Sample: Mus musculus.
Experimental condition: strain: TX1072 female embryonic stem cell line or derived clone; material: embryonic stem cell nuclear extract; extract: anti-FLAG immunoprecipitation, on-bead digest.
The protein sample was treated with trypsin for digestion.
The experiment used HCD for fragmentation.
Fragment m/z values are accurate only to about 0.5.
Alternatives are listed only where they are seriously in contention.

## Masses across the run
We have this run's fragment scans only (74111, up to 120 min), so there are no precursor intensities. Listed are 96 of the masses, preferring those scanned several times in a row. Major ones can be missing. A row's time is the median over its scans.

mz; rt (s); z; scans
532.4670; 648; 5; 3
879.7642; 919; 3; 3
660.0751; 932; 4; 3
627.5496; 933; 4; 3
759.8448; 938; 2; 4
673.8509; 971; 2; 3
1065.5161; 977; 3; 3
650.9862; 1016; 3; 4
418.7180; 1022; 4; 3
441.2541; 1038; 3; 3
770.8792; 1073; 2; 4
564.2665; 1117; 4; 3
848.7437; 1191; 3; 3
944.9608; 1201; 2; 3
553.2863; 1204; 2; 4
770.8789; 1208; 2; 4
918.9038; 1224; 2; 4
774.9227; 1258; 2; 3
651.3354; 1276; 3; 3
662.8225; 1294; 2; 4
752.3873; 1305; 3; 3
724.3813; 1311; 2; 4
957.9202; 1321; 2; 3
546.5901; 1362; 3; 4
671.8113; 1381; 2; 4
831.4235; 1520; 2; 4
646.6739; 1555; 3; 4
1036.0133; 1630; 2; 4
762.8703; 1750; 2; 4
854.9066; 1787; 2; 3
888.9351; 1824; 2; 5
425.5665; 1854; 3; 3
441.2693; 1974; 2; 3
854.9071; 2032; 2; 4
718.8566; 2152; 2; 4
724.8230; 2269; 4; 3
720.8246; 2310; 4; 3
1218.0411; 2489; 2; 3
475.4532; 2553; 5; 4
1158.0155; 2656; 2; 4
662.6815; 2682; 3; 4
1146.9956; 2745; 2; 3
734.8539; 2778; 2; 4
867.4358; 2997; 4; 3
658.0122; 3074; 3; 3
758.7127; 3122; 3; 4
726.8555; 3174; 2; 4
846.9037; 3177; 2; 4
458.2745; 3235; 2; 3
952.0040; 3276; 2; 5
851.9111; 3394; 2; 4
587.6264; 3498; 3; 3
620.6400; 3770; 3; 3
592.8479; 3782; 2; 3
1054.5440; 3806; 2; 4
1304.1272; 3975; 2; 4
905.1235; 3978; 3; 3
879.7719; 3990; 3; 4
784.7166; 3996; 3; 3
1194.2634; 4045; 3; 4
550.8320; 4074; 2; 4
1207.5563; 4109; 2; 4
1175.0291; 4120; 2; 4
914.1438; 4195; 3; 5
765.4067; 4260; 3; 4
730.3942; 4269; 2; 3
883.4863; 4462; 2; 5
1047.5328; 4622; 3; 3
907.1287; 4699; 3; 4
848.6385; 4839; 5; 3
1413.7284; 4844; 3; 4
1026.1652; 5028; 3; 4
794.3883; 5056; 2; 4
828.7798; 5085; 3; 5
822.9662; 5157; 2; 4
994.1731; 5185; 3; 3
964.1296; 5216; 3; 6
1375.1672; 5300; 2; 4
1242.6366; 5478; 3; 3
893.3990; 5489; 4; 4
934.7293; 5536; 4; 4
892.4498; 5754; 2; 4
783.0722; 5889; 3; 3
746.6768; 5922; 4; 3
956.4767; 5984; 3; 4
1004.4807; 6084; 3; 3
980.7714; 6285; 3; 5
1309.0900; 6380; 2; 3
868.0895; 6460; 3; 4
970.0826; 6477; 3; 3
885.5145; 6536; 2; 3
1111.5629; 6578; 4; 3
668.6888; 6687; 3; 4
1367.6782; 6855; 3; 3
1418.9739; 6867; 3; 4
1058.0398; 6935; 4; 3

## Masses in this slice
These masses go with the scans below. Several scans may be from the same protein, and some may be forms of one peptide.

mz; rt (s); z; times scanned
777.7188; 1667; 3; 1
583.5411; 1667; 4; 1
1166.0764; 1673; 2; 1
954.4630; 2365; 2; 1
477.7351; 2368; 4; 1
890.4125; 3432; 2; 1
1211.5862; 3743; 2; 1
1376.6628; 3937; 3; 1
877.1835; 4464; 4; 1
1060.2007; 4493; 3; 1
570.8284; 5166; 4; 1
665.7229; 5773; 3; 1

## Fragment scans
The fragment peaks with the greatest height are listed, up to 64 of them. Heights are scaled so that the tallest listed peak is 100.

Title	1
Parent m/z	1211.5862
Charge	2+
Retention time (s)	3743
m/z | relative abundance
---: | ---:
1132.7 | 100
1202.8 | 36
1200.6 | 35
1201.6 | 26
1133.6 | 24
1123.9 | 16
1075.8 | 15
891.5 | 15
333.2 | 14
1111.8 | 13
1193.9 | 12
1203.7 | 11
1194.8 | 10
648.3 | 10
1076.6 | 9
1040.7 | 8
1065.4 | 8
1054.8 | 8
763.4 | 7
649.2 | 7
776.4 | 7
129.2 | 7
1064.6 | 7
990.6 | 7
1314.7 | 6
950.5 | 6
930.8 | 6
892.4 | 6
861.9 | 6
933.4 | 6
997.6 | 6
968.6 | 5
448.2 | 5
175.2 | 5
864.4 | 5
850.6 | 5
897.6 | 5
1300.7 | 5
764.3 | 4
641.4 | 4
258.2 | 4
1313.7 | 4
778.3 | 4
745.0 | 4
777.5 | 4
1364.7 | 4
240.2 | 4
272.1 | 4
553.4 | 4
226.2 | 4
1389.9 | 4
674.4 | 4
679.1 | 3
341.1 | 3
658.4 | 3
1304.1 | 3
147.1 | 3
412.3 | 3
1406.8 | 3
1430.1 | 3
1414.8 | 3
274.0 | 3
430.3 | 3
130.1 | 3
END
Assignments:
  147.1 y1+ +K
  333.2 y3+ +GE
  448.2 y4+ +D
  648.3 y6+ +SL
  776.4 y7+ +K
  891.5 y8+ +D
  990.6 y9+ +V
  1200.6 y11+ +PL
  1313.7 y12+ +L
  1414.8 y13+ +T
  968.6 y18++
  1040.7 y20++ +SG
  1132.7 y22++ +PS
  258.2 y2-H2O+
  412.3 b5-H2O+
  778.3 a9+
  1202.8 p-H2O++
  777.5 y7+ isotope
  892.4 y8+ isotope
  1201.6 y11+ isotope
Possible identities:
1. GTPSSGGFDDSTLPLVDKSLDGEK (confident)

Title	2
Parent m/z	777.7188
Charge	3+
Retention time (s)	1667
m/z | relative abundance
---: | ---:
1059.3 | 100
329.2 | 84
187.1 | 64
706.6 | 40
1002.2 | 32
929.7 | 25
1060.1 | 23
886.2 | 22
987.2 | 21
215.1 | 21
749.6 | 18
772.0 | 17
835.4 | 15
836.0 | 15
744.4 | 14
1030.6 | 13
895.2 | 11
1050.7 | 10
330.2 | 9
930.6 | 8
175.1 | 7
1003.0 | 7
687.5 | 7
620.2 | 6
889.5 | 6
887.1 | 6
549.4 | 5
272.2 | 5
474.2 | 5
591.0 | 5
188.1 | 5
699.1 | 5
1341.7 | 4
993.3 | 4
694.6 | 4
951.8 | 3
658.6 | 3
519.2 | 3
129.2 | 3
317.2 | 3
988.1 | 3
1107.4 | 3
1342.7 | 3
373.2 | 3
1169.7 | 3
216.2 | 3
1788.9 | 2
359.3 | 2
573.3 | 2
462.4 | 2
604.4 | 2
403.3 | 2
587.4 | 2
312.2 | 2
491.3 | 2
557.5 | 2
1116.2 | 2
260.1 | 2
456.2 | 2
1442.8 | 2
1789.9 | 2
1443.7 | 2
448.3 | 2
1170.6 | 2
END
Assignments:
  175.1 y1+ +R
  329.2 y3+ +PG
  462.4 y8++
  699.1 y12++
  749.6 y13++ +T
  835.4 y15++ +GD
  557.5 y15+++
  886.2 y16++ +T
  929.7 y17++ +S
  620.2 y17+++
  987.2 y18++ +D
  658.6 y18+++
  1030.6 y19++ +S
  687.5 y19+++
  1059.3 y20++ +G
  706.6 y20+++
  744.4 y21+++ +L
  215.1 b2+ +TL
  272.2 b3+ +G
  359.3 b4+ +S
  474.2 b5+ +D
  1002.2 b19++
  1050.7 b20++ +P
  312.2 y3-NH3+
  187.1 a2+
  772.0 p-H2O+++
Possible identities:
1. TLGSDSTGDTSEKELLRPDPGR (confident)

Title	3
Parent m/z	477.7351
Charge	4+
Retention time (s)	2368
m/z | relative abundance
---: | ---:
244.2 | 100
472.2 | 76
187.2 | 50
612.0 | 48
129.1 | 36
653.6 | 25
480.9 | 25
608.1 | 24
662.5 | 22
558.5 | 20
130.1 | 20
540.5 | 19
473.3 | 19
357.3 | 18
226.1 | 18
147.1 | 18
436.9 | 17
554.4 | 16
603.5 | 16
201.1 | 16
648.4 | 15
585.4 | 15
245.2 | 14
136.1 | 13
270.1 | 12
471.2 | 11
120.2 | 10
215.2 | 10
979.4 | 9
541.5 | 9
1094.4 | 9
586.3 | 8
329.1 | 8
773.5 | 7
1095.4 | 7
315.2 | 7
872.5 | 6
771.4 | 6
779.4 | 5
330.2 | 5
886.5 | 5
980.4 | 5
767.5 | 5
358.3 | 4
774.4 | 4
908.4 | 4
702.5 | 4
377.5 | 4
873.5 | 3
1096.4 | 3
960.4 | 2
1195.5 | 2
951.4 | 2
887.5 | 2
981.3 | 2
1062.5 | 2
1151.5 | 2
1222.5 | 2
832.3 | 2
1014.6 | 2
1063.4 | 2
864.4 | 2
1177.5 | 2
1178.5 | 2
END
Assignments:
  147.1 y1+ +K
  357.3 y3+ +LP
  472.2 y4+ +D
  585.4 y5+ +L
  1062.5 y9+
  315.2 b3+ +KDA
  960.4 b8+
  480.9 b8++
  554.4 b9++ +F
  1222.5 b10+ +D
  612.0 b10++
  662.5 b11++ +T
  129.1 y1-H2O+
  653.6 b11-H2O++
  767.5 b13-H2O++
  872.5 b15-H2O++
  226.1 b2-H2O+ or y2-H2O+
  244.2 y2+ or b2+
  120.2 imm. F
  358.3 y3+ isotope
  473.3 y4+ isotope
  1063.4 y9+ isotope
Possible identities:
1. KDAEMDRNFDTLDLPK (confident)

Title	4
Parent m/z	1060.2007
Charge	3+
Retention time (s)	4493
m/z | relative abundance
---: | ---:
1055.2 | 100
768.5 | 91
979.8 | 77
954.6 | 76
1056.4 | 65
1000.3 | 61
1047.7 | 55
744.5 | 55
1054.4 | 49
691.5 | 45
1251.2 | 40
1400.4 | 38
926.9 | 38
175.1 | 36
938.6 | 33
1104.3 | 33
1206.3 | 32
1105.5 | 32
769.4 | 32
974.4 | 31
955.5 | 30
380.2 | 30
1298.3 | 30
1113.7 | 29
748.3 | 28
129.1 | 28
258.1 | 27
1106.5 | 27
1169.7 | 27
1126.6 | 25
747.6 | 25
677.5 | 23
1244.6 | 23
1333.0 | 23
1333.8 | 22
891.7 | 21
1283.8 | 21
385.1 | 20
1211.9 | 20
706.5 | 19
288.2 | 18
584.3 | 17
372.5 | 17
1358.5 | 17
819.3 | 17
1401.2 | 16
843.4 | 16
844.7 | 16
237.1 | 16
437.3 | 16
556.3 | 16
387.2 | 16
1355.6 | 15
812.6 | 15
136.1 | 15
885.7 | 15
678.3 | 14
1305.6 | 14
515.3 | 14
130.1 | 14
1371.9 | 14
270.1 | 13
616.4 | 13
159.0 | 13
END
Assignments:
  175.1 y1+ +R
  387.2 y3+ +LV
  768.5 y7+
  954.6 y8+ +W
  706.5 y12++
  843.4 y14++ +WS
  744.5 y19+++
  1298.3 y22++ +YSN
  1371.9 y23++ +F
  1400.4 y24++ +G
  979.8 y25+++ +H
  380.2 b3+ +LEH
  437.3 b4+ +G
  584.3 b5+ +F
  1244.6 b11+
  691.5 b12++ +H
  748.3 b13++ +I
  1206.3 b20++
  1047.7 b18-H2O++
  556.3 a5+
  1054.4 p-H2O+++
  136.1 imm. Y
  159.0 imm. W
  769.4 y7+ isotope
  955.5 y8+ isotope
Possible identities:
1. LEHGFYSNAPQHIWSENTIWPQGVLVR (confident)

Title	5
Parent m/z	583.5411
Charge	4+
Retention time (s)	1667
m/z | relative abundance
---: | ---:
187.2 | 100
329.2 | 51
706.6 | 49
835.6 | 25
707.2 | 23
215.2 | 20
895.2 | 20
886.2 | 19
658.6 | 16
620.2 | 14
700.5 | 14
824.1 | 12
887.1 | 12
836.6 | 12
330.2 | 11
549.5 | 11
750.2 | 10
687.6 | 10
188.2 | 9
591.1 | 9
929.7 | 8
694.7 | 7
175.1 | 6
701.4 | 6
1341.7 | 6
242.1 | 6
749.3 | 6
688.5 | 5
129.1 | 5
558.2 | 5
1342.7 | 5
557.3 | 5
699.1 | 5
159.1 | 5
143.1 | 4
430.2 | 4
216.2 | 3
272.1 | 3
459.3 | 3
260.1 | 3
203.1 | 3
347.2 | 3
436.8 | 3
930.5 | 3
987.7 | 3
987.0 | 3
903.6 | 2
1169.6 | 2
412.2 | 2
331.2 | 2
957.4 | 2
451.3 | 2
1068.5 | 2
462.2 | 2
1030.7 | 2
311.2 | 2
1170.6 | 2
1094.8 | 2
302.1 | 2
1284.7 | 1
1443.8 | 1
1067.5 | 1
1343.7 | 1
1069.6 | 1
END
Same neutral mass as scan 2, at another charge and at about the same time. Recurring here: that scan's y15++, y16++, y17++, y17+++, y18++, y18+++, y19+++ and y20+++.
Assignments:
  175.1 y1+ +R
  329.2 y3+ +PG
  699.1 y12++
  749.3 y13++ +T
  835.6 y15++ +GD
  886.2 y16++ +T
  929.7 y17++ +S
  620.2 y17+++
  987.0 y18++ +D
  658.6 y18+++
  687.6 y19+++ +S
  706.6 y20+++ +G
  215.2 b2+ +TL
  272.1 b3+ +G
  187.2 a2+
  591.1 y10++ or y16+++
Possible identities:
1. TLGSDSTGDTSEKELLRPDPGR (confident)

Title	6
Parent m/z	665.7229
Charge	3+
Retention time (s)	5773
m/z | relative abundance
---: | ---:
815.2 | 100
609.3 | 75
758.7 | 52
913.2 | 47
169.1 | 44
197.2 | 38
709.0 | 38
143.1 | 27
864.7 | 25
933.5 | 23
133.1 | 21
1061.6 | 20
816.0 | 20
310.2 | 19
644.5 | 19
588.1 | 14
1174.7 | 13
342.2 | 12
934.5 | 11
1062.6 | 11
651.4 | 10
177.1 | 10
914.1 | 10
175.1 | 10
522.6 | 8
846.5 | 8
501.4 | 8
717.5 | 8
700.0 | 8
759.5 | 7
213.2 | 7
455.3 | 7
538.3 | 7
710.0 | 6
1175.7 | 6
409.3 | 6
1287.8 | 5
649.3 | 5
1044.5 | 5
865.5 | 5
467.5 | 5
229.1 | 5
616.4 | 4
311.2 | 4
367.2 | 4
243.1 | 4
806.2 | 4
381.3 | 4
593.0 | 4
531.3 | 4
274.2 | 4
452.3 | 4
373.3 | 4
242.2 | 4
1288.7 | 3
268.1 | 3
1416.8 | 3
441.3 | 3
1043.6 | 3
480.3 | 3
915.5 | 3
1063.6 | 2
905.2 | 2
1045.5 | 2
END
Assignments:
  175.1 y1+ +R
  274.2 y2+ +V
  373.3 y3+ +V
  501.4 y4+ +K
  616.4 y5+ +D
  717.5 y6+ +T
  846.5 y7+ +E
  933.5 y8+ +S
  1061.6 y9+ +Q
  531.3 y9++
  1174.7 y10+ +L
  588.1 y10++
  1287.8 y11+ +L
  644.5 y11++
  1416.8 y12+ +E
  709.0 y12++
  758.7 y13++ +V
  815.2 y14++ +L
  864.7 y15++ +V
  913.2 y16++ +P
  609.3 y16+++
  268.1 b3+ +GLP
  367.2 b4+ +V
  480.3 b5+ +L
  915.5 y8-H2O+
  1043.6 y9-H2O+
  700.0 y12-H2O++
  143.1 a2+
  452.3 a5+
  934.5 y8+ isotope
  1175.7 y10+ isotope
  1288.7 y11+ isotope
Possible identities:
1. GLPVLVELLQSETDKVVR (confident)

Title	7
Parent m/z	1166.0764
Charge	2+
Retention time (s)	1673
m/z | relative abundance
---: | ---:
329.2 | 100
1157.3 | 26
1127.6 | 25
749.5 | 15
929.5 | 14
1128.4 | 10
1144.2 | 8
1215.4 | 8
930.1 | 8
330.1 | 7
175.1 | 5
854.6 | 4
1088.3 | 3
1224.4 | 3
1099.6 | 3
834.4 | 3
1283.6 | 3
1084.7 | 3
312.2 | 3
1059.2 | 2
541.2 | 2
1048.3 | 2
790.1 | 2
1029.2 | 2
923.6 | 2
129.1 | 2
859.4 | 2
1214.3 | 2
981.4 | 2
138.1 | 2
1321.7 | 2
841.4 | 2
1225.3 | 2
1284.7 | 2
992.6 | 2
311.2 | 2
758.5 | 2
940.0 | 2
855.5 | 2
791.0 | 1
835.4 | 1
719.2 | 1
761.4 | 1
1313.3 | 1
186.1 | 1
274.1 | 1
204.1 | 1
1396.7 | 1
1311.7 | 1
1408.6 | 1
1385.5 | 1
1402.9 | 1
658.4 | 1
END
Same neutral mass as scan 5, at another charge and at about the same time. Shared peaks include that scan's y1+, y3+, y13++ and y17++.
Assignments:
  175.1 y1+ +R
  329.2 y3+ +PG
  541.2 y5+ +PD
  923.6 y8+ +LLR
  749.5 y13++
  929.5 y17++
  1059.2 y20++ +GSD
  834.4 b9+
  1408.6 b14+
  311.2 y3-H2O+
  312.2 y3-NH3+
  1157.3 p-H2O++
  835.4 b9+ isotope
Possible identities:
1. TLGSDSTGDTSEKELLRPDPGR (confident)

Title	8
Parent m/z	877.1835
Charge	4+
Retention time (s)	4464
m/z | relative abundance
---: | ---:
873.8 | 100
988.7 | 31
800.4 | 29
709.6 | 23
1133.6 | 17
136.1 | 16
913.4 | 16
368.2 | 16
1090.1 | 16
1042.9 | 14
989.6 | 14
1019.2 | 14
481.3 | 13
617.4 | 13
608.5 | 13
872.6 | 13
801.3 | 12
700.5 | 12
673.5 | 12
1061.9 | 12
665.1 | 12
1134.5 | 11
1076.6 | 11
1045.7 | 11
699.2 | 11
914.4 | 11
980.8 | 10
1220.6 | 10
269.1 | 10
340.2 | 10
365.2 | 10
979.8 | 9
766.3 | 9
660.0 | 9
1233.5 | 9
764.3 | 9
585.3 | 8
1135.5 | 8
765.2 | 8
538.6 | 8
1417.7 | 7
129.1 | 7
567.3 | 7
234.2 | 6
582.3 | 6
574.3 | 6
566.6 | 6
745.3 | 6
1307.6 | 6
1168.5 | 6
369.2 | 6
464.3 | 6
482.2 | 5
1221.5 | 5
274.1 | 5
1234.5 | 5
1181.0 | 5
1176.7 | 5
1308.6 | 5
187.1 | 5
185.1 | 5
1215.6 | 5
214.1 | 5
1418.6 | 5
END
Assignments:
  234.2 y2+ +SK
  365.2 y3+ +M
  585.3 y5+ +GY
  800.4 y7+ +TN
  913.4 y8+ +I
  1076.6 y9+ +Y
  1133.6 y10+ +G
  1220.6 y11+ +S
  1307.6 y12+ +S
  988.7 y19++
  274.1 b3+ +SGE
  574.3 b6+ +TQA
  673.5 b7+ +V
  1233.5 b12+
  617.4 b12++
  1417.7 b14+ +IA
  709.6 b14++
  129.1 y1-H2O+
  873.8 y17-H2O++
  136.1 imm. Y
  801.3 y7+ isotope
  914.4 y8+ isotope
  1134.5 y10+ isotope
  1221.5 y11+ isotope
  1234.5 b12+ isotope
  1308.6 y12+ isotope
  1418.6 b14+ isotope
Possible identities:
1. SGETQAVDKTDTIAIPNGVITSSSGYITNGYMSK (confident)

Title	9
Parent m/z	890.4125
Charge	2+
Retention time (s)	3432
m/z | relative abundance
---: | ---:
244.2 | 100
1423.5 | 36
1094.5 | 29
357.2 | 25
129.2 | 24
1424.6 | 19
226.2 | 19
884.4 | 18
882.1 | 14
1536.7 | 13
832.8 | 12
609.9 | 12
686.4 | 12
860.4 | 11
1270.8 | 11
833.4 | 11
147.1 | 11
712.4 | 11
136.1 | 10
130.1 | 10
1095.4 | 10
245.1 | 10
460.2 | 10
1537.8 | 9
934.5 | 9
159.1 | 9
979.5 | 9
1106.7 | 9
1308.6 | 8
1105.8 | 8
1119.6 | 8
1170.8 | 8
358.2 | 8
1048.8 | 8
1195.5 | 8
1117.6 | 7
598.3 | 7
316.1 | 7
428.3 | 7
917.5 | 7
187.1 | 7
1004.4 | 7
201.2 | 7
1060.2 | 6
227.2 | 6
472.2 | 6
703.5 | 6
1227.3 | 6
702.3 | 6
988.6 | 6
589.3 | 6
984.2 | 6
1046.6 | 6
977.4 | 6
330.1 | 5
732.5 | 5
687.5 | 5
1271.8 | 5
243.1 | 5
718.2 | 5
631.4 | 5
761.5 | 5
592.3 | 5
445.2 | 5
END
Relative to scan 3, this peptide measures about 128.10 Da lighter. Shared peaks include that scan's y1+, y3+ and y4+. Shifted by that mass, divided by the ion's charge: that scan's b3+ to 187.1 (b2+ here), b10+ to 1094.5 (b9+ here), b11++ to 598.3 (b10++ here).
Assignments:
  147.1 y1+ +K
  244.2 y2+ +P
  357.2 y3+ +L
  472.2 y4+ +D
  686.4 y6+ +TL
  609.9 y10++
  187.1 b2+ +DA
  316.1 b3+ +E
  718.2 b6+ +MDR
  979.5 b8+ +NF
  1094.5 b9+ +D
  1195.5 b10+ +T
  598.3 b10++
  1308.6 b11+ +L
  1423.5 b12+ +D
  712.4 b12++
  1536.7 b13+ +L
  129.2 y1-H2O+
  226.2 y2-H2O+
  159.1 a2+
  358.2 y3+ isotope
  687.5 y6+ isotope
  1095.4 b9+ isotope
  1424.6 b12+ isotope
  1537.8 b13+ isotope
Possible identities:
1. DAEMDRNFDTLDLPK (confident)

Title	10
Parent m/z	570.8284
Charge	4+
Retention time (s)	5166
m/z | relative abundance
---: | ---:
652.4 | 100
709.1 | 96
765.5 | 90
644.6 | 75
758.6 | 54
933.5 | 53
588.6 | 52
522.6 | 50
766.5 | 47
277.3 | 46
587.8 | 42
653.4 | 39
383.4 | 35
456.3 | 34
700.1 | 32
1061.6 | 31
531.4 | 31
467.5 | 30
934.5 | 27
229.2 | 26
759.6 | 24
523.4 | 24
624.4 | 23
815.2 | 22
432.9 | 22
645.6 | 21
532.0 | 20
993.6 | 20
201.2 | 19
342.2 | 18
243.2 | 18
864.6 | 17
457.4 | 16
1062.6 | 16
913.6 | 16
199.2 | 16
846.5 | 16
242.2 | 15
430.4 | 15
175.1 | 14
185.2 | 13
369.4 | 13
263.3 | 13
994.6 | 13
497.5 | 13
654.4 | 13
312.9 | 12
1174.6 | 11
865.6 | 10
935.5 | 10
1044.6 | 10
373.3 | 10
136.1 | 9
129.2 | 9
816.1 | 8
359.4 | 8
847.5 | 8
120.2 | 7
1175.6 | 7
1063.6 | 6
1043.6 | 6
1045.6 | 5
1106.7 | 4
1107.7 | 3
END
Compared with scan 6, this peptide measures about 285.14 Da heavier. Shared peaks include that scan's y9+, y9++, y10+, y10++, y11++, y12++, y13++ and y14++. Shifted by that mass: scan 6's b4+ to 652.4 (b6+ here), b5+ to 765.5 (b7+ here).
Assignments:
  175.1 y1+ +R
  373.3 y3+ +VV
  359.4 y6++ +TDK
  846.5 y7+ +E
  933.5 y8+ +S
  467.5 y8++
  1061.6 y9+ +Q
  531.4 y9++
  1174.6 y10+ +L
  587.8 y10++
  644.6 y11++ +L
  709.1 y12++ +E
  758.6 y13++ +V
  815.2 y14++ +L
  456.3 b4+
  277.3 b5++ +P
  652.4 b6+ +V
  765.5 b7+ +L
  383.4 b7++
  432.9 b8++ +V
  993.6 b9+ +E
  497.5 b9++
  1106.7 b10+ +L
  1043.6 y9-H2O+
  624.4 a6+
  864.6 b8+ or y15++
  1044.6 y9-NH3+ or b19-H2O++
  653.4 b6+ isotope
  766.5 b7+ isotope
  934.5 y8+ isotope
  994.6 b9+ isotope
  1062.6 y9+ isotope
  1107.7 b10+ isotope
  1175.6 y10+ isotope
Possible identities:
1. ERGLPVLVELLQSETDKVVR (confident)

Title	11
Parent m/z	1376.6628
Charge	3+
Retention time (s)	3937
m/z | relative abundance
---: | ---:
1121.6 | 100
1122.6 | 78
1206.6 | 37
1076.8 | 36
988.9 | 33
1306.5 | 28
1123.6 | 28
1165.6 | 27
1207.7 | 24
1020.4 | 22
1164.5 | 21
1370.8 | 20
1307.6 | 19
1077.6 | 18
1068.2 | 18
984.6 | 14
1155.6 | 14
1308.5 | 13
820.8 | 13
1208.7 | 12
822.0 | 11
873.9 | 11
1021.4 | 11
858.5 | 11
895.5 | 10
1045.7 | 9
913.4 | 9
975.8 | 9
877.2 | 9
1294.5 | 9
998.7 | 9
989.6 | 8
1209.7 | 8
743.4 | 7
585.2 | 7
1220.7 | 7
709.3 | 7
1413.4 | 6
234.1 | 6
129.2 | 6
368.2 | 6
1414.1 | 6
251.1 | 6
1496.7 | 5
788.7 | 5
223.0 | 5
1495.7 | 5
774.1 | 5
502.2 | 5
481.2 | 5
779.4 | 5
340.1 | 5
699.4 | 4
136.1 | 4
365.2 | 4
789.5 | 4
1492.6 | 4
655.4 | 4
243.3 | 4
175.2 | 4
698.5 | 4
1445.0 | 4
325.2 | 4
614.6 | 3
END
Compared with scan 8, this peptide measures about 622.26 Da heavier. The peaks in common include that scan's y2+, y3+, y5+, y8+, y11+ and y19++. Moved by the same mass, divided by the ion's charge: scan 8's b14++ to 1020.4 (b19++ here).
Assignments:
  234.1 y2+ +SK
  365.2 y3+ +M
  585.2 y5+ +GY
  699.4 y6+ +N
  913.4 y8+ +IT
  1220.7 y11+ +SGY
  1495.7 y14+ +TSS
  988.9 y19++
  1045.7 y20++ +I
  1121.6 y32+++
  251.1 b2+ +SY
  709.3 b6+
  895.5 b8+ +GE
  1294.5 b12+
  984.6 b18++
  1020.4 b19++ +A
  1076.8 b20++ +I
  129.2 y1-H2O+
  1206.6 y35-H2O+++
  1370.8 p-H2O+++
  136.1 imm. Y
  1496.7 y14+ isotope
Possible identities:
1. SYENKSGETQAVDKTDTIAIPN[Deamidated]GVITSSSGYITNGYMSK (leaning)
2. SYENKSGETQAVDKTDTIAIPNGVITSSSGYITNGYMSK as its M+1 isotope (doubtful)

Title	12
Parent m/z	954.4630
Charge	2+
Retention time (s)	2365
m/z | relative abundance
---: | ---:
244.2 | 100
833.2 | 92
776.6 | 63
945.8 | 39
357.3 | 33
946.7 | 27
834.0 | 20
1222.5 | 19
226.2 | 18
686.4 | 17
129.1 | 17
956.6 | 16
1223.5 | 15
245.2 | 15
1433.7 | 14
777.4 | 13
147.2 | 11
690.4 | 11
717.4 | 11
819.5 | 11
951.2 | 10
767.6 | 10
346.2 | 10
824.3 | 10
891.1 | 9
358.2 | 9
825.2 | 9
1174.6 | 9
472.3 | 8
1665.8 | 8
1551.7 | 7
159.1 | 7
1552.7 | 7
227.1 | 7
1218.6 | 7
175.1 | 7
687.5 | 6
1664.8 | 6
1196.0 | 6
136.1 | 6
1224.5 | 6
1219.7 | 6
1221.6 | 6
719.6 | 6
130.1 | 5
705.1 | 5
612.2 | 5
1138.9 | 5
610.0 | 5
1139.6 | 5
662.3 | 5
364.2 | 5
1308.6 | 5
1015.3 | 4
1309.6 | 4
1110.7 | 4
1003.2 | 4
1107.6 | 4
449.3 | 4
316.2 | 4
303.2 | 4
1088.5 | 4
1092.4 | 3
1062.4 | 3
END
The same neutral mass as scan 3, at another charge and at about the same time. Shared peaks include scan 3's b10+, y1+, y3+ and y4+.
Assignments:
  147.2 y1+ +K
  357.3 y3+ +LP
  472.3 y4+ +D
  686.4 y6+ +TL
  1218.6 y10+
  610.0 y10++
  690.4 b6+
  1107.6 b9+ +RNF
  1222.5 b10+ +D
  1551.7 b13+ +TLD
  776.6 b13++
  129.1 y1-H2O+
  662.3 a6+
  226.2 b2-H2O+ or y2-H2O+
  244.2 y2+ or b2+
  833.2 y14++ or b14++
  945.8 p-H2O++
  358.2 y3+ isotope
  687.5 y6+ isotope
  1219.7 y10+ isotope
  1223.5 b10+ isotope
  1552.7 b13+ isotope
Possible identities:
1. KDAEMDRNFDTLDLPK (confident)

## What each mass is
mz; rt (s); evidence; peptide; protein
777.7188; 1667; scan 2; TLGSDSTGDTSEKELLRPDPGR; Arvcf
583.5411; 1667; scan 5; TLGSDSTGDTSEKELLRPDPGR; Arvcf
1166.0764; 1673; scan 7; TLGSDSTGDTSEKELLRPDPGR; Arvcf
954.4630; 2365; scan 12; KDAEMDRNFDTLDLPK; Arvcf
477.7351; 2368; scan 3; KDAEMDRNFDTLDLPK; Arvcf
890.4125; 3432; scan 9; DAEMDRNFDTLDLPK; Arvcf
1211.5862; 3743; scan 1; GTPSSGGFDDSTLPLVDKSLDGEK; Arvcf
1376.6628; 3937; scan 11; SYENKSGETQAVDKTDTIAIPN[Deamidated]GVITSSSGYITNGYMSK (uncertain); Nufip2
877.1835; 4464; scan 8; SGETQAVDKTDTIAIPNGVITSSSGYITNGYMSK; Nufip2
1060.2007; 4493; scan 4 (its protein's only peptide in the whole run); LEHGFYSNAPQHIWSENTIWPQGVLVR; Tmem39a (rests on one peptide)
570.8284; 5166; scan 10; ERGLPVLVELLQSETDKVVR; Arvcf
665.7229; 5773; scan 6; GLPVLVELLQSETDKVVR; Arvcf

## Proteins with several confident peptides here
- Scans 1, 2, 3, 5, 6, 7, 9, 10 and 12: 6 peptides of Splicing regulator ARVCF (Arvcf, P98203). These scans cover residues 633-648, 709-728, 861-884 and 911-932 of its 962 residues.
- Scans 8 and 11: 2 peptides of FMR1-interacting protein NUFIP2 (Nufip2, Q5F2E7). These scans cover residues 168-206 of its 692 residues.